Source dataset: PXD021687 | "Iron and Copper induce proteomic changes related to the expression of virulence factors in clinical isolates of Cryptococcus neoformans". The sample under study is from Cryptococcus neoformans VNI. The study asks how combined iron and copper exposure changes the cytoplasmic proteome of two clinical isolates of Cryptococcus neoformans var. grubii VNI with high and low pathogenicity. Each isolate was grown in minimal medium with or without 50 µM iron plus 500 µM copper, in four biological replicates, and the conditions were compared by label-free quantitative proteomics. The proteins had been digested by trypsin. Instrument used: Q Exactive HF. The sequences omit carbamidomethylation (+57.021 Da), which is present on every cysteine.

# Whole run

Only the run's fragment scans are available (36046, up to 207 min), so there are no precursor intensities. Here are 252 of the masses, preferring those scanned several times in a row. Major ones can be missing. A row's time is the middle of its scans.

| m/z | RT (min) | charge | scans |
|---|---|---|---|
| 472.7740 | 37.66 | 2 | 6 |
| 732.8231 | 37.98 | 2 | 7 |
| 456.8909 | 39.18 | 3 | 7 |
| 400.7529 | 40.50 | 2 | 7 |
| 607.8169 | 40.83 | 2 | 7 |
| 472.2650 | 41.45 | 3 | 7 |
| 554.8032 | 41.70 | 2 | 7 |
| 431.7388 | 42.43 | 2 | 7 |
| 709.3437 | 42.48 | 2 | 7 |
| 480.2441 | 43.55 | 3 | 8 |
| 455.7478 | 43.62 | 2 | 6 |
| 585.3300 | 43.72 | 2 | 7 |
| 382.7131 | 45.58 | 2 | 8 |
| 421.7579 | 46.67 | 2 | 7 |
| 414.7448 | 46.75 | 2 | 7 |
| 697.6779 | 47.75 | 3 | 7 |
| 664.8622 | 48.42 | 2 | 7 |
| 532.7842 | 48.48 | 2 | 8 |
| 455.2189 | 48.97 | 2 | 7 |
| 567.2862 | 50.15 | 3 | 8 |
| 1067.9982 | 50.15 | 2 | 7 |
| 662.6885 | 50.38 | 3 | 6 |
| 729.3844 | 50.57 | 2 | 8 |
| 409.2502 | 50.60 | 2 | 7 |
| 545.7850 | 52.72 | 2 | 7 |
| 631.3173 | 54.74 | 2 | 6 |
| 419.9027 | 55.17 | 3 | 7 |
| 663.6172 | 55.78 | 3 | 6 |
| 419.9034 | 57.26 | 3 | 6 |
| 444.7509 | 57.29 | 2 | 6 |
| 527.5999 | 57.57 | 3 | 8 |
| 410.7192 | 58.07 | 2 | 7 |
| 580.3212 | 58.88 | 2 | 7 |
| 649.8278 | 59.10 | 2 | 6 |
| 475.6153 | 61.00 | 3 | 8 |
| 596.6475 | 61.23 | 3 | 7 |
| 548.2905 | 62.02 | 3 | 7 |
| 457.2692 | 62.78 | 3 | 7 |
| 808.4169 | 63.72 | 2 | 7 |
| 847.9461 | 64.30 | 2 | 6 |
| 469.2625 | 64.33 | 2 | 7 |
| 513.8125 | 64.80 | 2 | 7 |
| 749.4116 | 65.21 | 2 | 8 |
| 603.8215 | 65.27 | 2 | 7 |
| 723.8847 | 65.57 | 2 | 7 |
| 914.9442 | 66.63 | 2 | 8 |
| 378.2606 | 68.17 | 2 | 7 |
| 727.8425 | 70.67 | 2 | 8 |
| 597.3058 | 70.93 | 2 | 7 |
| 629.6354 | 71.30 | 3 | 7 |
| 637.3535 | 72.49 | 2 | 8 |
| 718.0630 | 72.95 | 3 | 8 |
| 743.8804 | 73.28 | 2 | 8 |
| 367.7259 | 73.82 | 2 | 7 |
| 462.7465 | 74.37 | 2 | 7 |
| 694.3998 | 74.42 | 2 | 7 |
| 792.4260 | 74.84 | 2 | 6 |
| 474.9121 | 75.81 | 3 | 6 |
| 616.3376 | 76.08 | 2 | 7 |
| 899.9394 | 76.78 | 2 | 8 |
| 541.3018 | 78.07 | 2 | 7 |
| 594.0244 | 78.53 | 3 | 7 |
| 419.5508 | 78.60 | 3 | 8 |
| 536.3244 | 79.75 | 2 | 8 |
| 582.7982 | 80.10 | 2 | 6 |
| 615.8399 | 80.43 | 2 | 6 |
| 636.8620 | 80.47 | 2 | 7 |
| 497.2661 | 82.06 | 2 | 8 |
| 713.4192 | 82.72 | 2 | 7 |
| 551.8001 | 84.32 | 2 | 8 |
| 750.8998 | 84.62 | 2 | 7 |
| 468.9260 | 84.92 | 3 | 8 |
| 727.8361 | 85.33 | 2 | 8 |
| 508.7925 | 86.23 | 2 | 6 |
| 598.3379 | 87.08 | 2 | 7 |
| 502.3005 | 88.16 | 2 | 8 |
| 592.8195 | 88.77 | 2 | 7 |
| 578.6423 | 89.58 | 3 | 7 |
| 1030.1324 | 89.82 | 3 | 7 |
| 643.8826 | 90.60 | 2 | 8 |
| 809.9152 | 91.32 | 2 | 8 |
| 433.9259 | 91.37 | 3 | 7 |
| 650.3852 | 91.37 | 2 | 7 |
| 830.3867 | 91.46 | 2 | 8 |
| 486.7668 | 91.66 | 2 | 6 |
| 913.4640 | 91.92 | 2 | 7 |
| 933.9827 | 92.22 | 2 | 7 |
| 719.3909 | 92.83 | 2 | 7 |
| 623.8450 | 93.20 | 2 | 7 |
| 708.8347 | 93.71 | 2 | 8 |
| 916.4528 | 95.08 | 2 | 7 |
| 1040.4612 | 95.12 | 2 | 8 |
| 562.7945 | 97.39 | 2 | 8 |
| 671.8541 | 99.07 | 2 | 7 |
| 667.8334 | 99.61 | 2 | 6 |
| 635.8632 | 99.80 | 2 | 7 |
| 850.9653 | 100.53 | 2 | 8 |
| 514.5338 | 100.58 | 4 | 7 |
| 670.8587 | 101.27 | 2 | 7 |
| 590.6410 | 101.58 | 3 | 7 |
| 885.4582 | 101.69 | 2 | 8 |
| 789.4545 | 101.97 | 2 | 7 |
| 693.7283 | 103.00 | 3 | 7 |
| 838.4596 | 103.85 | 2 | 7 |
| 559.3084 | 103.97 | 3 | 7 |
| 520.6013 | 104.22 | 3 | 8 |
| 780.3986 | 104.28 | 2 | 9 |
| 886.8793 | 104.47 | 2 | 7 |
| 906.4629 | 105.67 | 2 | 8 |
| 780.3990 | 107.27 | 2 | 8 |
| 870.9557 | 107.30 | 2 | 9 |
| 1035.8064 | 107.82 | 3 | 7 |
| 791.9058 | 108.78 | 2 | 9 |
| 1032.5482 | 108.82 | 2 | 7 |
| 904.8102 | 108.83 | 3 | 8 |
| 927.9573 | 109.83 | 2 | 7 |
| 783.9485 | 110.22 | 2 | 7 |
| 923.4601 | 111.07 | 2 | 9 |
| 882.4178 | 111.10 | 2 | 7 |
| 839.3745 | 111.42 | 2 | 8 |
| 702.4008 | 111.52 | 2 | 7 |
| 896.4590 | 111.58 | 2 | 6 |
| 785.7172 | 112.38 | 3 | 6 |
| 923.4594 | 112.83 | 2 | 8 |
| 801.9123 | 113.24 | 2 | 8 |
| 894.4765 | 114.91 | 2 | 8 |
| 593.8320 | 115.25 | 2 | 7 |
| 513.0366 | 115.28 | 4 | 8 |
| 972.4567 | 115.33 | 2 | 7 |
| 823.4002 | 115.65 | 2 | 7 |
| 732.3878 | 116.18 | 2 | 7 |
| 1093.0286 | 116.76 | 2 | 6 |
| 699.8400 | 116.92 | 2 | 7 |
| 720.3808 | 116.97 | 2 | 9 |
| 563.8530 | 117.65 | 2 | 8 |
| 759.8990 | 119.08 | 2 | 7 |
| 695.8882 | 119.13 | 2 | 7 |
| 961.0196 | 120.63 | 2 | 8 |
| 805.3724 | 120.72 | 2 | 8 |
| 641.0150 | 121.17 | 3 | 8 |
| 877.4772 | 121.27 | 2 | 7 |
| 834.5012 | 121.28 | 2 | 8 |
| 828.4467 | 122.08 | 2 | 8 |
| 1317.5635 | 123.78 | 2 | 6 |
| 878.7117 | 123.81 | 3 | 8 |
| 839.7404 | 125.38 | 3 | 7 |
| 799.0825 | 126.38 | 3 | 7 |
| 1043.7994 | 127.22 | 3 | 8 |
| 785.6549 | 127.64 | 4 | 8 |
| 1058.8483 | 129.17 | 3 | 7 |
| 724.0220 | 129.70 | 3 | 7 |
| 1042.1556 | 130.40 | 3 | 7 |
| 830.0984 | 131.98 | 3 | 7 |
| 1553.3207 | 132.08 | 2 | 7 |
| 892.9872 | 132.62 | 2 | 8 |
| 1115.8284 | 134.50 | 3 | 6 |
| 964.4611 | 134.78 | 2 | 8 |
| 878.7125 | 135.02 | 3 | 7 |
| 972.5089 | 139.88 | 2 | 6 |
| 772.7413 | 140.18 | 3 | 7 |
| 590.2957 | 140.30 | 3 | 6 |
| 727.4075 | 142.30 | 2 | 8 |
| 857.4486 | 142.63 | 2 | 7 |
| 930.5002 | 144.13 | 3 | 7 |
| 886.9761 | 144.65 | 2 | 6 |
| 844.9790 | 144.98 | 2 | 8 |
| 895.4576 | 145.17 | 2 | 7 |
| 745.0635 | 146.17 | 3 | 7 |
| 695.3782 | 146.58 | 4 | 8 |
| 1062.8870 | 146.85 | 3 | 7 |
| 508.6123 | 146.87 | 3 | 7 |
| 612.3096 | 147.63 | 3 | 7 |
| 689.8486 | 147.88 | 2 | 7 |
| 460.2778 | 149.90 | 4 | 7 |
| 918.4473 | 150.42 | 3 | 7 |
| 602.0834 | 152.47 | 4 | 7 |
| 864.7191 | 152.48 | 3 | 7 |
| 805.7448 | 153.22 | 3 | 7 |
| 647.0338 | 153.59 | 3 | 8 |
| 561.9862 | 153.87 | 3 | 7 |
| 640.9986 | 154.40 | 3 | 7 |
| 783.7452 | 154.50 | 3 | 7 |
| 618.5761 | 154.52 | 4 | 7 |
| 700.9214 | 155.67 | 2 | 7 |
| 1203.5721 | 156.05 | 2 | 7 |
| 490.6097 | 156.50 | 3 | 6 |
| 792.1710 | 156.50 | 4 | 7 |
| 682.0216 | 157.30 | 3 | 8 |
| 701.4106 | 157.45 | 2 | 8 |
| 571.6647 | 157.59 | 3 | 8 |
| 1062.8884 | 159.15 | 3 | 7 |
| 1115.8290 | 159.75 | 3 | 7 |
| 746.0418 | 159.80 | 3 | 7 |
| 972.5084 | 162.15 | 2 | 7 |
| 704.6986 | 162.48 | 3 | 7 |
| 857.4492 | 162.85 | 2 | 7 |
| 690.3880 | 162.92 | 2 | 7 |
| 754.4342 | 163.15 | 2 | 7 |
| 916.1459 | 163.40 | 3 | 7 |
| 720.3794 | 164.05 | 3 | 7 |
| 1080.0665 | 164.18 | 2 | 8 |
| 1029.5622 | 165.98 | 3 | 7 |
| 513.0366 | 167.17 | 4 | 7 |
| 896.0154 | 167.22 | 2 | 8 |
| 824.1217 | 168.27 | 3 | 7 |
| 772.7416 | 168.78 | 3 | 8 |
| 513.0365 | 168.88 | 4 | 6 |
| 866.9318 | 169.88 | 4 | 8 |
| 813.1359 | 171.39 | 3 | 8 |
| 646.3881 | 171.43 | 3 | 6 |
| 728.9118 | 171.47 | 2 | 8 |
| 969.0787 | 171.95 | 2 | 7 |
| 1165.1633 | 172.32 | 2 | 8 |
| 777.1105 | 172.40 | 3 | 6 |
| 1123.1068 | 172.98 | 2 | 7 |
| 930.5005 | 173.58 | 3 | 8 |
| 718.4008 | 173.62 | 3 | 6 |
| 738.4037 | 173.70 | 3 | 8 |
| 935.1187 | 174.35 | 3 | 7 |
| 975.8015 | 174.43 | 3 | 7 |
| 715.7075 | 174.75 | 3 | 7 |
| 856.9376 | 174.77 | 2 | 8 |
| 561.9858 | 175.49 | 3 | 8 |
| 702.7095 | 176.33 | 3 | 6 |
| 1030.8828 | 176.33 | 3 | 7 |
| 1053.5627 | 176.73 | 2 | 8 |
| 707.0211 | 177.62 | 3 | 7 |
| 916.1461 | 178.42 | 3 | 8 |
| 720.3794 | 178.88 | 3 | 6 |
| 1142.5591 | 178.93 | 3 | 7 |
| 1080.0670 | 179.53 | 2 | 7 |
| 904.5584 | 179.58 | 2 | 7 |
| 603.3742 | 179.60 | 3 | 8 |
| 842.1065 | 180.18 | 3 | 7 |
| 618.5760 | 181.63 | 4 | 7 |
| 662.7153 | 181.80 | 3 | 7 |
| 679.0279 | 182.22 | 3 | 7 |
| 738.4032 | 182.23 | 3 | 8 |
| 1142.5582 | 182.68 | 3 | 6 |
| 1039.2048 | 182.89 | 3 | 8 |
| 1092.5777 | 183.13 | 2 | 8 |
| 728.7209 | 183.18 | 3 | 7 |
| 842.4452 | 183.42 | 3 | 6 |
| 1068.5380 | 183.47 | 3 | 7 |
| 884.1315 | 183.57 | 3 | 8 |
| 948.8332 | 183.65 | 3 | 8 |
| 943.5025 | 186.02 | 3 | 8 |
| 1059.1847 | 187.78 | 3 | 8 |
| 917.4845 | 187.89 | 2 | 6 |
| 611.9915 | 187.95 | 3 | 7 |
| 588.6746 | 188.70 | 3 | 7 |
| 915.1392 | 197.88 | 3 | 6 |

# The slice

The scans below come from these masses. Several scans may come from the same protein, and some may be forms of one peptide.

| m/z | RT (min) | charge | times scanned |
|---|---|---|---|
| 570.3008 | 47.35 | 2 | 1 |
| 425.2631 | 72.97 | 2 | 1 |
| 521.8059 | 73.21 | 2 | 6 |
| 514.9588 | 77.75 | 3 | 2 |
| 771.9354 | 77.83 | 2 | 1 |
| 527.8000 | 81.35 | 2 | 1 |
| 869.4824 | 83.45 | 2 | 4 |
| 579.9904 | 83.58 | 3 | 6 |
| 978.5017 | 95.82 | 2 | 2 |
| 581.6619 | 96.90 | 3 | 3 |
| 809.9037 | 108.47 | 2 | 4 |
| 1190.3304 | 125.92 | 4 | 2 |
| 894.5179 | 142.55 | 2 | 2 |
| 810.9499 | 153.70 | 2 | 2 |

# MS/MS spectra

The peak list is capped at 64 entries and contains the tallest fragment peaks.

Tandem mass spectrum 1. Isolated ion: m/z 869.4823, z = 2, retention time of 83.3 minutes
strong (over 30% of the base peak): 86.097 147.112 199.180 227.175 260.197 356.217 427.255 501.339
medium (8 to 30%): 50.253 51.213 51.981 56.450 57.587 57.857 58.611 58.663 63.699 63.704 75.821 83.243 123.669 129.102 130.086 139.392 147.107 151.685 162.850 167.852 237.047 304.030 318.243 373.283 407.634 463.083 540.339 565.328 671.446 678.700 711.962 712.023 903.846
Ion assignments: y1 +K at 147.112; y2 +I at 260.197; y3 +L at 373.283; y4 +Q at 501.339; y6 +GI at 671.446; b2 +LI at 227.175; b3 +E at 356.217; b4 +A at 427.255; b5 +L at 540.339; y1-H2O at 129.102; y1-NH3 at 130.086; a2 at 199.180; Imm-L/I at 86.097
Rank 1: LIEALCTEHGIQLIK, very strong
Source protein: 40S ribosomal protein S12 (CNAG_02754, J9VID8)

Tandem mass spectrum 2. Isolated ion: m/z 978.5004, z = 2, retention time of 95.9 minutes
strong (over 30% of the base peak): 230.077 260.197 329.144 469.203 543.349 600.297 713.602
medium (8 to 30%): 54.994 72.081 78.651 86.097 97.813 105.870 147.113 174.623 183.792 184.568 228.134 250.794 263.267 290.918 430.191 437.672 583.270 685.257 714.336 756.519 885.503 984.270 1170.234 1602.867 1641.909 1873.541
Ion assignments: y1 +K at 147.113; y2 +I at 260.197; y5 +PSV at 543.349; y9 at 885.503; b2 +DN at 230.077; b3 +V at 329.144; b4 +T at 430.191; b6 +GL at 600.297; b7 +N at 714.336; b5-H2O at 469.203; b6-NH3 at 583.270; internal LN at 228.134; Imm-V at 72.081; Imm-L/I at 86.097
Rank 1: DNVTGLNLEDPSSAPSVIK, very strong
Source protein: PITH domain-containing protein (CNAG_02965, J9VH40)

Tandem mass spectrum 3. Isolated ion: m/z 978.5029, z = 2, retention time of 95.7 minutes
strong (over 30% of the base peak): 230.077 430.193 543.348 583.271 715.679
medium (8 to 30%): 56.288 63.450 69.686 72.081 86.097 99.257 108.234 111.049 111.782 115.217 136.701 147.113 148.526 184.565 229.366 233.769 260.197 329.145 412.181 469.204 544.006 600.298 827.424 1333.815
The same precursor as scan 2 and at about the same time. Recurring here: scan 2's b2, b3, b4, b6, y1, y2 and y5.
Ion assignments: y1 +K at 147.113; y2 +I at 260.197; y5 +PSV at 543.348; b2 +DN at 230.077; b3 +V at 329.145; b4 +T at 430.193; b6 +GL at 600.298; b8 +NL at 827.424; b4-H2O at 412.181; b5-H2O at 469.204; b6-NH3 at 583.271; Imm-V at 72.081; Imm-L/I at 86.097
Rank 1: DNVTGLNLEDPSSAPSVIK, strong
Source protein: PITH domain-containing protein (CNAG_02965, J9VH40)

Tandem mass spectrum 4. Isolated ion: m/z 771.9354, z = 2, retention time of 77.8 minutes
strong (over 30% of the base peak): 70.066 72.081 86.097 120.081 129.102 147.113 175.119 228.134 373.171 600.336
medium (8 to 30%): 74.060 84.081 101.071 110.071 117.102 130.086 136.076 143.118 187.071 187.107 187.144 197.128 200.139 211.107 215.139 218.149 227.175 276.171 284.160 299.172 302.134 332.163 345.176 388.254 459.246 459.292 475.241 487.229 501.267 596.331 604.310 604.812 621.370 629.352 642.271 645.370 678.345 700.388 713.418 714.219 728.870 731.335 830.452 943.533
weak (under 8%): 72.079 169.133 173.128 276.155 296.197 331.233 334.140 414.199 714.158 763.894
Ion assignments: y1 +K at 147.113; y2 +A at 218.149; y3 +L at 331.233; y4 +G at 388.254; y5 +A at 459.292; y6 +W at 645.370; y8 +GQ at 830.452; y9 +L at 943.533; y12(2+) +AKV at 621.370; b2 +VS at 187.107; b3 +D at 302.134; b4 +A at 373.171; b5 +K at 501.267; b6 +V at 600.336; b7 +L at 713.418; y1-H2O at 129.102; y1-NH3 at 130.086; y2-H2O at 200.139; a4 at 345.176; internal DA at 187.071; internal LGQ at 299.172; Imm-V at 72.081; Imm-K-NH3 at 84.081; Imm-L/I at 86.097; Imm-Q at 101.071
Rank 1: VSDAKVLGQWAGLAK, very strong
Source protein: 40S ribosomal protein S12 (CNAG_02754, J9VID8)

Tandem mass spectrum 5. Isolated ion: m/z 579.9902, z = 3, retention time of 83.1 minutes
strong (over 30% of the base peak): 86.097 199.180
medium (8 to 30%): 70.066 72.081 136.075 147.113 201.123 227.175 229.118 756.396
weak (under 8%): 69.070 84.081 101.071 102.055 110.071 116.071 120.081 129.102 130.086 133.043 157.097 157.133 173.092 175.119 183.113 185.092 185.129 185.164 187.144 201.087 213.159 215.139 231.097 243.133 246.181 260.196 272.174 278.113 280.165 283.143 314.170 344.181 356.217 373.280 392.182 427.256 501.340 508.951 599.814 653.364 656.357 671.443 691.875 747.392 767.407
The same neutral mass as scan 1, in a different charge state and at about the same time. Recurring here: scan 1's b2, b3, b4, y1, y2, y3, y4 and y6.
Ion assignments: y1 +K at 147.113; y2 +I at 260.196; y3 +L at 373.280; y3(2+) at 187.144; y4 +Q at 501.340; y6 +GI at 671.443; y10(2+) at 599.814; y11(2+) +L at 656.357; y12(2+) +A at 691.875; y13(2+) +E at 756.396; b2 +LI at 227.175; b3 +E at 356.217; b4 +A at 427.256; y1-H2O at 129.102; y1-NH3 at 130.086; y13-H2O(2+) at 747.392; a2 at 199.180; internal AL-CO at 157.133; internal EA-CO at 173.092; internal AL at 185.129; internal EA at 201.087; internal IE-CO at 215.139; internal TE at 231.097; internal IE at 243.133; internal IEA at 314.170; Imm-K-NH3 at 84.081; Imm-L/I at 86.097; Imm-Q at 101.071; Imm-E at 102.055; Imm-H at 110.071; Imm-C(cam) at 133.043
Rank 1: LIEALCTEHGIQLIK, very strong
Source protein: 40S ribosomal protein S12 (CNAG_02754, J9VID8)

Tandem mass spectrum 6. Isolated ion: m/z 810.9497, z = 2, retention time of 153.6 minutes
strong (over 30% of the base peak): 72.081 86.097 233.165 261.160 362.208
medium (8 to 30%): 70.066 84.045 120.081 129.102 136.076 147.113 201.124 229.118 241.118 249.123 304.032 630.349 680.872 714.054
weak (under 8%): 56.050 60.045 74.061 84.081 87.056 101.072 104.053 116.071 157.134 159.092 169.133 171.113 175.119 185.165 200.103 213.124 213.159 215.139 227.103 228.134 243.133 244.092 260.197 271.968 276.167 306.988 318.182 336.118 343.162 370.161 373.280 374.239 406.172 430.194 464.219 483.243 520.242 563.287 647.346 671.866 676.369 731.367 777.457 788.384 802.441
Ion assignments: no ion series assigned
Rank 1: unidentified

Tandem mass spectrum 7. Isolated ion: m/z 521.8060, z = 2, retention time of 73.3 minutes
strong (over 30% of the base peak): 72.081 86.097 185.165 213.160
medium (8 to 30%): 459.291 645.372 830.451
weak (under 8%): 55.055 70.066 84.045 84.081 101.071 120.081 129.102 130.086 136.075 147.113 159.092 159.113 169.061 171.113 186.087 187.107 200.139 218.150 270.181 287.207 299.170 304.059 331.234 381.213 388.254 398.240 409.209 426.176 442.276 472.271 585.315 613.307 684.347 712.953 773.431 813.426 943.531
Compared with scan 4, the neutral mass is about 500.26 Da lighter. The peaks in common include that scan's y1, y2, y3, y4, y5, y6, y8 and y9. Moved by the same mass: scan 4's b7 to 213.160 (b2 here).
Ion assignments: y1 +K at 147.113; y2 +A at 218.150; y3 +L at 331.234; y4 +G at 388.254; y5 +A at 459.291; y6 +W at 645.372; y7 +Q at 773.431; y8 +G at 830.451; y9 +L at 943.531; y9(2+) at 472.271; b2 +VL at 213.160; b3 +G at 270.181; b4 +Q at 398.240; y1-H2O at 129.102; y1-NH3 at 130.086; y2-H2O at 200.139; y8-NH3 at 813.426; b4-NH3 at 381.213; a2 at 185.165; internal LG at 171.113; internal GQ at 186.087; internal LGQ at 299.170; Imm-V at 72.081; Imm-Q-NH3 at 84.045; Imm-K-NH3 at 84.081; Imm-L/I at 86.097; Imm-Q at 101.071; Imm-W at 159.092
Rank 1: VLGQWAGLAK, very strong
Source protein: 40S ribosomal protein S12 (CNAG_02754, J9VID8)

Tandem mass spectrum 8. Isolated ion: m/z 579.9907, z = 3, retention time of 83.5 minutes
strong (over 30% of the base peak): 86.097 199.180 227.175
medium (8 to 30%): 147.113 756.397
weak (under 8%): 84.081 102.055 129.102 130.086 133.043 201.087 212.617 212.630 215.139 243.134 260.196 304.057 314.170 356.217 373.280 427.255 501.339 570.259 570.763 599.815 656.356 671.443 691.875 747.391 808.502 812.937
Same neutral mass as scan 1, in a different charge state and at about the same time. Recurring here: that scan's b2, b3, b4, y1, y2, y3, y4 and y6.
Ion assignments: y1 +K at 147.113; y2 +I at 260.196; y3 +L at 373.280; y4 +Q at 501.339; y6 +GI at 671.443; y7 +H at 808.502; y10(2+) +CTE at 599.815; y11(2+) +L at 656.356; y12(2+) +A at 691.875; y13(2+) +E at 756.397; y14(2+) +I at 812.937; b2 +LI at 227.175; b3 +E at 356.217; b4 +A at 427.255; y1-H2O at 129.102; y1-NH3 at 130.086; y13-H2O(2+) at 747.391; a2 at 199.180; internal EA at 201.087; internal IE-CO at 215.139; internal IE at 243.134; internal IEA at 314.170; Imm-K-NH3 at 84.081; Imm-L/I at 86.097; Imm-E at 102.055; Imm-C(cam) at 133.043
Rank 1: LIEALCTEHGIQLIK, very strong
Source protein: 40S ribosomal protein S12 (CNAG_02754, J9VID8)

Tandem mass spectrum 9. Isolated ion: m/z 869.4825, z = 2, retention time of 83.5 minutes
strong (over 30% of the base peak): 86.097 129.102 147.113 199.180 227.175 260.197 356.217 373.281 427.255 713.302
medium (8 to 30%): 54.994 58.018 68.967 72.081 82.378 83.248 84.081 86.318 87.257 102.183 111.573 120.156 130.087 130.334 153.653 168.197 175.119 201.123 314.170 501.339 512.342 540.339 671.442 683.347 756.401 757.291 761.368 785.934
The same neutral mass as scan 8, at another charge and at about the same time. The peaks in common include scan 8's b3, b4, y1, y2, y3, y4, y6 and y13(2+).
Ion assignments: y1 +K at 147.113; y2 +I at 260.197; y3 +L at 373.281; y4 +Q at 501.339; y6 +GI at 671.442; y13(2+) at 756.401; b2 +LI at 227.175; b3 +E at 356.217; b4 +A at 427.255; b5 +L at 540.339; b12(2+) at 683.347; y1-H2O at 129.102; y1-NH3 at 130.087; a2 at 199.180; a5 at 512.342; internal IEA at 314.170; Imm-K-NH3 at 84.081; Imm-L/I at 86.097
Rank 1: LIEALCTEHGIQLIK, very strong
Source protein: 40S ribosomal protein S12 (CNAG_02754, J9VID8)

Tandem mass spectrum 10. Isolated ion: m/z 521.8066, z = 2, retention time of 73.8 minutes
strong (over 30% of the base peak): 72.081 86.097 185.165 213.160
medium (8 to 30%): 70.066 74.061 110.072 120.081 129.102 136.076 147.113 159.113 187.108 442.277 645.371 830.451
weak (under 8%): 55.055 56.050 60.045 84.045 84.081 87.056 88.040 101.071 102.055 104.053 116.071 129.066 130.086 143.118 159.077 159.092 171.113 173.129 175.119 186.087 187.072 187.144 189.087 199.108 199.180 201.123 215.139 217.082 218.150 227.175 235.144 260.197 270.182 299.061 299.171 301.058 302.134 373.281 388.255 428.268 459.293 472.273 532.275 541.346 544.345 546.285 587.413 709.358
Same precursor as scan 7 and at about the same time. Recurring here: that scan's b3, y1, y2, y4, y5, y6, y8 and y9(2+).
Ion assignments: y1 +K at 147.113; y2 +A at 218.150; y4 +GL at 388.255; y5 +A at 459.293; y6 +W at 645.371; y8 +GQ at 830.451; y9(2+) +L at 472.273; b2 +VL at 213.160; b3 +G at 270.182; y1-H2O at 129.102; y1-NH3 at 130.086; y2-NH3 at 201.123; a2 at 185.165; internal AG at 129.066; internal LG-CO at 143.118; internal LG at 171.113; internal GQ at 186.087; internal LGQ at 299.171; Imm-V at 72.081; Imm-Q-NH3 at 84.045; Imm-K-NH3 at 84.081; Imm-L/I at 86.097; Imm-Q at 101.071; Imm-W at 159.092
Rank 1: VLGQWAGLAK, very strong
Source protein: 40S ribosomal protein S12 (CNAG_02754, J9VID8)

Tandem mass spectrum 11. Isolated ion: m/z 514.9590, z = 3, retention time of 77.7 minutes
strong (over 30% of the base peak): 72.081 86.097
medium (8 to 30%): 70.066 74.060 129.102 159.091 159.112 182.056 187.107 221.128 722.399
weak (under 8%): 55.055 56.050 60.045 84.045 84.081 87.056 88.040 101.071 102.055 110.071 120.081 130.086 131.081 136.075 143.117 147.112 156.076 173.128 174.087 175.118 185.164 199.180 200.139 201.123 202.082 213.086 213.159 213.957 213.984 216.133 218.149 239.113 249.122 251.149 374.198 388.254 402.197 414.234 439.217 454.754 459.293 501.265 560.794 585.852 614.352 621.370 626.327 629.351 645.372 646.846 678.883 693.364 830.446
Same neutral mass as scan 4, in a different charge state and at about the same time. Recurring here: that scan's b5, y1, y2, y4, y5, y6, y8 and y12(2+).
Ion assignments: y1 +K at 147.112; y1(2+) at 74.060; y2 +A at 218.149; y4 +GL at 388.254; y5 +A at 459.293; y6 +W at 645.372; y8 +GQ at 830.446; y11(2+) +KVL at 585.852; y12(2+) +A at 621.370; y13(2+) +D at 678.883; y14(2+) +S at 722.399; b2 +VS at 187.107; b5 +DAK at 501.265; y1-H2O at 129.102; y1-NH3 at 130.086; y2-H2O at 200.139; y2-NH3 at 201.123; a2 at 159.112; internal VL-CO at 185.164; internal VL at 213.159; internal SDAK at 402.197; internal DAKV at 414.234; Imm-S at 60.045; Imm-V at 72.081; Imm-Q-NH3 at 84.045; Imm-K-NH3 at 84.081; Imm-L/I at 86.097; Imm-D at 88.040; Imm-Q at 101.071; Imm-W at 159.091
Rank 1: VSDAKVLGQWAGLAK, very strong
Source protein: 40S ribosomal protein S12 (CNAG_02754, J9VID8)

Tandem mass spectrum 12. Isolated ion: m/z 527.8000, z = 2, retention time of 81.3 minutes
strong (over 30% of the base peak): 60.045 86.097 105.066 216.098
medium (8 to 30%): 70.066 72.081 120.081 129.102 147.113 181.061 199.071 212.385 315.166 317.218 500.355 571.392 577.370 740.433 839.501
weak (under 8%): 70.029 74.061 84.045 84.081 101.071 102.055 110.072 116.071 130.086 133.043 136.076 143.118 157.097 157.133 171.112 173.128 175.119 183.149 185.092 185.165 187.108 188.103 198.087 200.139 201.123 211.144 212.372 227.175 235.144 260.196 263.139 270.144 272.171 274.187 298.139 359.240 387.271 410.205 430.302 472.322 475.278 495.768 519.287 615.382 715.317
Ion assignments: y1 +K at 147.113; y2 +L at 260.196; y3 +G at 317.218; y4 +I at 430.302; y5 +F at 577.370; y6 +Y at 740.433; y7 +V at 839.501; b2 +SQ at 216.098; b3 +V at 315.166; y1-H2O at 129.102; y1-NH3 at 130.086; b2-H2O at 198.087; b2-NH3 at 199.071; b3-NH3 at 298.139; a1 at 60.045; a2 at 188.103; p-NH3(2+) at 519.287; internal IG-CO at 143.118; internal IG at 171.112; internal VY-CO at 235.144; internal VY at 263.139; internal VYF at 410.205; Imm-V at 72.081; Imm-Q-NH3 at 84.045; Imm-K-NH3 at 84.081; Imm-L/I at 86.097; Imm-Q at 101.071; Imm-F at 120.081; Imm-Y at 136.076
Rank 1: SQVYFIGLK, very strong
Source protein: PITH domain-containing protein (CNAG_02965, J9VH40)
Likely co-fragmented peptide: NFHASASPSLALLVR [z=3] - y1 at 175.119; y2 at 274.187; y3 at 387.271; y4 at 500.355; y5 at 571.392; b7 at 715.317

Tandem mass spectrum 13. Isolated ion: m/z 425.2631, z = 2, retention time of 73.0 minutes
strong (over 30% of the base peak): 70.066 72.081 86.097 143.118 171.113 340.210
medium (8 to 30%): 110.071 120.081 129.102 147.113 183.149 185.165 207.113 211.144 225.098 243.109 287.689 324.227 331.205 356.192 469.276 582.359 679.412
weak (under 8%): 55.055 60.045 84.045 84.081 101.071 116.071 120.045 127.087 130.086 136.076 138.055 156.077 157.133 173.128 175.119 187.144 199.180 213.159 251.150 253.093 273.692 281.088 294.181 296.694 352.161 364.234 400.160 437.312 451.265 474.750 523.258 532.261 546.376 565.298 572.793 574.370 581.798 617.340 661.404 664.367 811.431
Ion assignments: no ion series assigned
Rank 1: no reliable match

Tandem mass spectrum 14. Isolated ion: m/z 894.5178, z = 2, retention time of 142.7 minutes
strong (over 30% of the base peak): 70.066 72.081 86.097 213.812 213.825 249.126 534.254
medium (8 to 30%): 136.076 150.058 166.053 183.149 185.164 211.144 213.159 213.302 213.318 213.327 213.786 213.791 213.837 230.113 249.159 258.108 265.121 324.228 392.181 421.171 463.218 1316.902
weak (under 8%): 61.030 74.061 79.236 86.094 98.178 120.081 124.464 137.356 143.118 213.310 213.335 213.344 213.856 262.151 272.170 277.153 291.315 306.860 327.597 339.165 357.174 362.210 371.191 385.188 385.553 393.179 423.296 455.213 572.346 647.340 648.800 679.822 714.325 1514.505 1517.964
Ion assignments: y2 +SR at 262.151; b2 +YI at 277.153; b3 +D at 392.181; b4 +A at 463.218; b5 +A at 534.254; b6 +I at 647.340; a2 at 249.159; internal DAA at 258.108; internal IDAA at 371.191; Imm-P at 70.066; Imm-T at 74.061; Imm-L/I at 86.097; Imm-Y at 136.076
Rank 1: YIDAAITGPLTILALSR, strong
Source protein: Opsin 1 (CNAG_03572, J9VVZ5)

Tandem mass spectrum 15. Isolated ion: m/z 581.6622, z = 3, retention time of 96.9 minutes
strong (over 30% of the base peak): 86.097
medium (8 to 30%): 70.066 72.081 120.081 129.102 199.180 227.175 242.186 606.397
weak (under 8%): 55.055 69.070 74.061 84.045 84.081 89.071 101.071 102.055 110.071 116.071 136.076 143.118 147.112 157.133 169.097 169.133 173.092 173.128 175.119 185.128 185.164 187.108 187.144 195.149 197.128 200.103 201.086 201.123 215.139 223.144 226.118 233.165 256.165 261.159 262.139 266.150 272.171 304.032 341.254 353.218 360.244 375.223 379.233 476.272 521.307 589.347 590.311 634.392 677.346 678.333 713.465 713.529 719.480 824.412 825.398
Ion assignments: no ion series assigned
Rank 1: none found

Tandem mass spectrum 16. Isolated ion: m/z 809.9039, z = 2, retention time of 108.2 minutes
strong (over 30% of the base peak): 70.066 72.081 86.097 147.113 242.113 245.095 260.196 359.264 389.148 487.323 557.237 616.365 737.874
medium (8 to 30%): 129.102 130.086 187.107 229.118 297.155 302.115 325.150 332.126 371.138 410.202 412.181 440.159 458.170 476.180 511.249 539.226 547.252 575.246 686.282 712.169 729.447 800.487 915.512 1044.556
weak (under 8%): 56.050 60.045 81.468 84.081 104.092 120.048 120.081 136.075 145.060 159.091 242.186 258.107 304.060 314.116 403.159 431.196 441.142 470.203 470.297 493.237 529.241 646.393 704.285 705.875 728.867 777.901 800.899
Ion assignments: y1 +K at 147.113; y2 +I at 260.196; y3 +V at 359.264; y4 +Q at 487.323; y5 +E at 616.365; y6 +L at 729.447; y7 +A at 800.487; y8 +D at 915.512; y9 +E at 1044.556; y13(2+) at 737.874; b2 +SG at 145.060; b3 +P at 242.113; b4 +M(+15.99) at 389.148; b5 +S at 476.180; b6 +V at 575.246; b7 +E at 704.285; y1-H2O at 129.102; y1-NH3 at 130.086; y2-H2O at 242.186; y4-NH3 at 470.297; y13-CH4SO(2+) at 705.875; y13-H2O(2+) at 728.867; b4-CH4SO at 325.150; b4-H2O at 371.138; b5-CH4SO at 412.181; b5-H2O at 458.170; b6-CH4SO at 511.249; b6-H2O at 557.237; b7-H2O at 686.282; a1 at 60.045; a6 at 547.252; p-CH4SO(2+) at 777.901; p-H2O(2+) at 800.899; internal SV at 187.107; internal VE at 229.118; internal PM(+15.99) at 245.095; internal EQ at 258.107; internal GPM(+15.99) at 302.115; internal PM(+15.99)S-H2O at 314.116; internal PM(+15.99)S at 332.126; internal PM(+15.99)SV at 431.196; Imm-P at 70.066; Imm-V at 72.081; Imm-K-NH3 at 84.081; Imm-L/I at 86.097
Rank 1: SGPM(+15.99)SVEDALEQVIK, very strong
Source protein: 40S ribosomal protein S12 (CNAG_02754, J9VID8)

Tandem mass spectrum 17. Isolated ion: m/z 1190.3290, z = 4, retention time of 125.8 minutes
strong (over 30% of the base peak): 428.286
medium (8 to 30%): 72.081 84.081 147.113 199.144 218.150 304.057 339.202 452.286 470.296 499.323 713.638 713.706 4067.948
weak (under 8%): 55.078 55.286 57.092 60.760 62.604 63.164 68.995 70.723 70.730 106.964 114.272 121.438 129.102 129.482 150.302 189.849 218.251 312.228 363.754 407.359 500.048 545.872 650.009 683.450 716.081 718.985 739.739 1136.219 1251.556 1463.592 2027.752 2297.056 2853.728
Ion assignments: no ion series assigned
Rank 1: no reliable match

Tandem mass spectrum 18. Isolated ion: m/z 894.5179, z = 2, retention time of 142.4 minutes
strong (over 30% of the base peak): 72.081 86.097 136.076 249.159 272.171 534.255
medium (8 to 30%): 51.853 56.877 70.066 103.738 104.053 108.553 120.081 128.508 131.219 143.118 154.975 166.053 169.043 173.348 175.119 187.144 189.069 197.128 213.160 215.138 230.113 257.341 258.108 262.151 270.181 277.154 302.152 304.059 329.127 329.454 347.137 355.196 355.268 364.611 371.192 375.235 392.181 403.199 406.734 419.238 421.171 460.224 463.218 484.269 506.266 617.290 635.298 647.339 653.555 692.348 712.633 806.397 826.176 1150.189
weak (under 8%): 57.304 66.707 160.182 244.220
The same precursor as scan 14 and at about the same time. The peaks in common include that scan's b2, b3, b4, b5, b6 and y2.
Ion assignments: y1 +R at 175.119; y2 +S at 262.151; y3 +L at 375.235; b2 +YI at 277.154; b3 +D at 392.181; b4 +A at 463.218; b5 +A at 534.255; b6 +I at 647.339; a2 at 249.159; internal DAA at 258.108; internal IDAA at 371.192; Imm-P at 70.066; Imm-L/I at 86.097; Imm-Y at 136.076
Rank 1: YIDAAITGPLTILALSR, very strong
Source protein: Opsin 1 (CNAG_03572, J9VVZ5)

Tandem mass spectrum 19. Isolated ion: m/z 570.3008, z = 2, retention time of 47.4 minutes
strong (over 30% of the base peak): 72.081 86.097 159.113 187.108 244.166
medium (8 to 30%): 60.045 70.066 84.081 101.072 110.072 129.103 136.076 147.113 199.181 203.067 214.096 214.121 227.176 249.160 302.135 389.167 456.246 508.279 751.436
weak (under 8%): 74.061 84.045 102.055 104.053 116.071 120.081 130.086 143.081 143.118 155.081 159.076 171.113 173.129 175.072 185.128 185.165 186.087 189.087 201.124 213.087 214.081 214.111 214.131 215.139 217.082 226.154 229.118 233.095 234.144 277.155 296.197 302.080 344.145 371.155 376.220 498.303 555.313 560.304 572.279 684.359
Ion assignments: y1 +K at 147.113; y2 +P at 244.166; y4 +PD at 456.246; y5 +V at 555.313; y7 +PV at 751.436; y7(2+) at 376.220; b2 +SV at 187.108; b3 +D at 302.135; b4 +S at 389.167; b7 +PVV at 684.359; y1-H2O at 129.103; y1-NH3 at 130.086; y2-H2O at 226.154; b4-H2O at 371.155; a1 at 60.045; a2 at 159.113; internal DS-CO at 175.072; internal DS at 203.067; internal PD at 213.087; internal PVV at 296.197; internal PVVPD at 508.279; Imm-P at 70.066; Imm-V at 72.081; Imm-K-NH3 at 84.081
Rank 1: SVDSPVVPDPK, very strong
Source protein: Pyruvate decarboxylase (CNAG_04659, J9VTH3)

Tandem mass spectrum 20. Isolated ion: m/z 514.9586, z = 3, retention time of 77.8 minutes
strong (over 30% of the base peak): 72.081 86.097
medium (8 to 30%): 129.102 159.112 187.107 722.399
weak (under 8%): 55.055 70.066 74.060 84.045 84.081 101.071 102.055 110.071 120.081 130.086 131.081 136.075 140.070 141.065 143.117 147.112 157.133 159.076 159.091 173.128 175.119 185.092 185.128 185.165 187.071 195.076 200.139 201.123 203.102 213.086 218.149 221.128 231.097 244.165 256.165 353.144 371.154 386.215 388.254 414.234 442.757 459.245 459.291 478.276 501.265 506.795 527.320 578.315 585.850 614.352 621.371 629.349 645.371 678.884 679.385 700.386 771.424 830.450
Same precursor as scan 11 and at about the same time. The peaks in common include that scan's y4, y5, y6, y8, y11(2+), y12(2+), y13(2+) and y14(2+).
Ion assignments: y1 +K at 147.112; y1(2+) at 74.060; y2 +A at 218.149; y4 +GL at 388.254; y5 +A at 459.291; y6 +W at 645.371; y8 +GQ at 830.450; y11(2+) +KVL at 585.850; y12(2+) +A at 621.371; y13(2+) +D at 678.884; y14(2+) +S at 722.399; b2 +VS at 187.107; b5 +DAK at 501.265; b11(2+) at 578.315; y1-H2O at 129.102; y1-NH3 at 130.086; y2-H2O at 200.139; y2-NH3 at 201.123; a2 at 159.112; internal LA-CO at 157.133; internal DA-CO at 159.076; internal LA at 185.128; internal DA at 187.071; internal DAKV at 414.234; Imm-V at 72.081; Imm-Q-NH3 at 84.045; Imm-K-NH3 at 84.081; Imm-L/I at 86.097; Imm-Q at 101.071; Imm-W at 159.091; y13(2+) isotope at 679.385
Rank 1: VSDAKVLGQWAGLAK, very strong
Source protein: 40S ribosomal protein S12 (CNAG_02754, J9VID8)

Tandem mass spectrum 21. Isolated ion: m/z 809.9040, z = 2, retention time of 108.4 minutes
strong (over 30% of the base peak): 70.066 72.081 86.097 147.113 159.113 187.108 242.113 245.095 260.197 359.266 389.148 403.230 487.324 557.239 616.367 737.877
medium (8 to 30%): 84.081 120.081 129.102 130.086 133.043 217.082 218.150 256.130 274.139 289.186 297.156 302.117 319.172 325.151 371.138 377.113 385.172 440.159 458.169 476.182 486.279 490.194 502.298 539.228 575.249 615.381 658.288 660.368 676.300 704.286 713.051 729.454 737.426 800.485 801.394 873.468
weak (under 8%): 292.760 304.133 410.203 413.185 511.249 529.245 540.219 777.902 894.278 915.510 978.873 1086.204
The same precursor as scan 16 and at about the same time. Shared peaks include that scan's y2, y3, y4, y5, y6, y7, y8 and y13(2+).
Ion assignments: y1 +K at 147.113; y2 +I at 260.197; y3 +V at 359.266; y4 +Q at 487.324; y5 +E at 616.367; y6 +L at 729.454; y7 +A at 800.485; y8 +D at 915.510; y13(2+) at 737.877; b3 +SGP at 242.113; b4 +M(+15.99) at 389.148; b5 +S at 476.182; b6 +V at 575.249; b7 +E at 704.286; y1-H2O at 129.102; y1-NH3 at 130.086; b4-CH4SO at 325.151; b4-H2O at 371.138; b5-H2O at 458.169; b6-CH4SO at 511.249; b6-H2O at 557.239; a7 at 676.300; p-CH4SO(2+) at 777.902; p-NH3(2+) at 801.394; internal SV-CO at 159.113; internal SV at 187.108; internal PM(+15.99) at 245.095; internal GPM(+15.99) at 302.117; Imm-P at 70.066; Imm-V at 72.081; Imm-K-NH3 at 84.081; Imm-L/I at 86.097
Rank 1: SGPM(+15.99)SVEDALEQVIK, very strong
Source protein: 40S ribosomal protein S12 (CNAG_02754, J9VID8)

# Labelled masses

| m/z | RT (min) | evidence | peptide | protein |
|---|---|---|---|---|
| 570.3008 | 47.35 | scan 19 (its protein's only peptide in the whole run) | SVDSPVVPDPK | Pyruvate decarboxylase (J9VTH3) (rests on one peptide) |
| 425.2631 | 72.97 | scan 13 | unknown | - |
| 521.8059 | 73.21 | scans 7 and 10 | VLGQWAGLAK | 40S ribosomal protein S12 (J9VID8) |
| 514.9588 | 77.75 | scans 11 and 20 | VSDAKVLGQWAGLAK | 40S ribosomal protein S12 (J9VID8) |
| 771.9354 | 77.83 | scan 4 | VSDAKVLGQWAGLAK | 40S ribosomal protein S12 (J9VID8) |
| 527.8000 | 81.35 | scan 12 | SQVYFIGLK | PITH domain-containing protein (J9VH40) |
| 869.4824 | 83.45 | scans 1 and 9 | LIEALCTEHGIQLIK | 40S ribosomal protein S12 (J9VID8) |
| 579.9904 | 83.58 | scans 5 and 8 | LIEALCTEHGIQLIK | 40S ribosomal protein S12 (J9VID8) |
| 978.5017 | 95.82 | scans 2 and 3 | DNVTGLNLEDPSSAPSVIK | PITH domain-containing protein (J9VH40) |
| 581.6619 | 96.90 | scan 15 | unknown | - |
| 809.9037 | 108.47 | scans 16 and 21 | SGPM(+15.99)SVEDALEQVIK | 40S ribosomal protein S12 (J9VID8) |
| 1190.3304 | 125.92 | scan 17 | unknown | - |
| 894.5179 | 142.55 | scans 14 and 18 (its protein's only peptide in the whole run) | YIDAAITGPLTILALSR | Opsin 1 (J9VVZ5) (rests on one peptide) |
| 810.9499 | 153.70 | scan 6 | unknown | - |

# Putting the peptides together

- Scans 1, 4, 5, 7, 8, 9, 10, 11, 16, 20 and 21: 4 peptides of 40S ribosomal protein S12 (CNAG_02754, J9VID8). These scans cover residues 26-40 and 81-110 of its 148 residues.
- Scans 2, 3 and 12: 2 peptides of PITH domain-containing protein (CNAG_02965, J9VH40). These scans cover residues 41-59 and 182-190 of its 232 residues.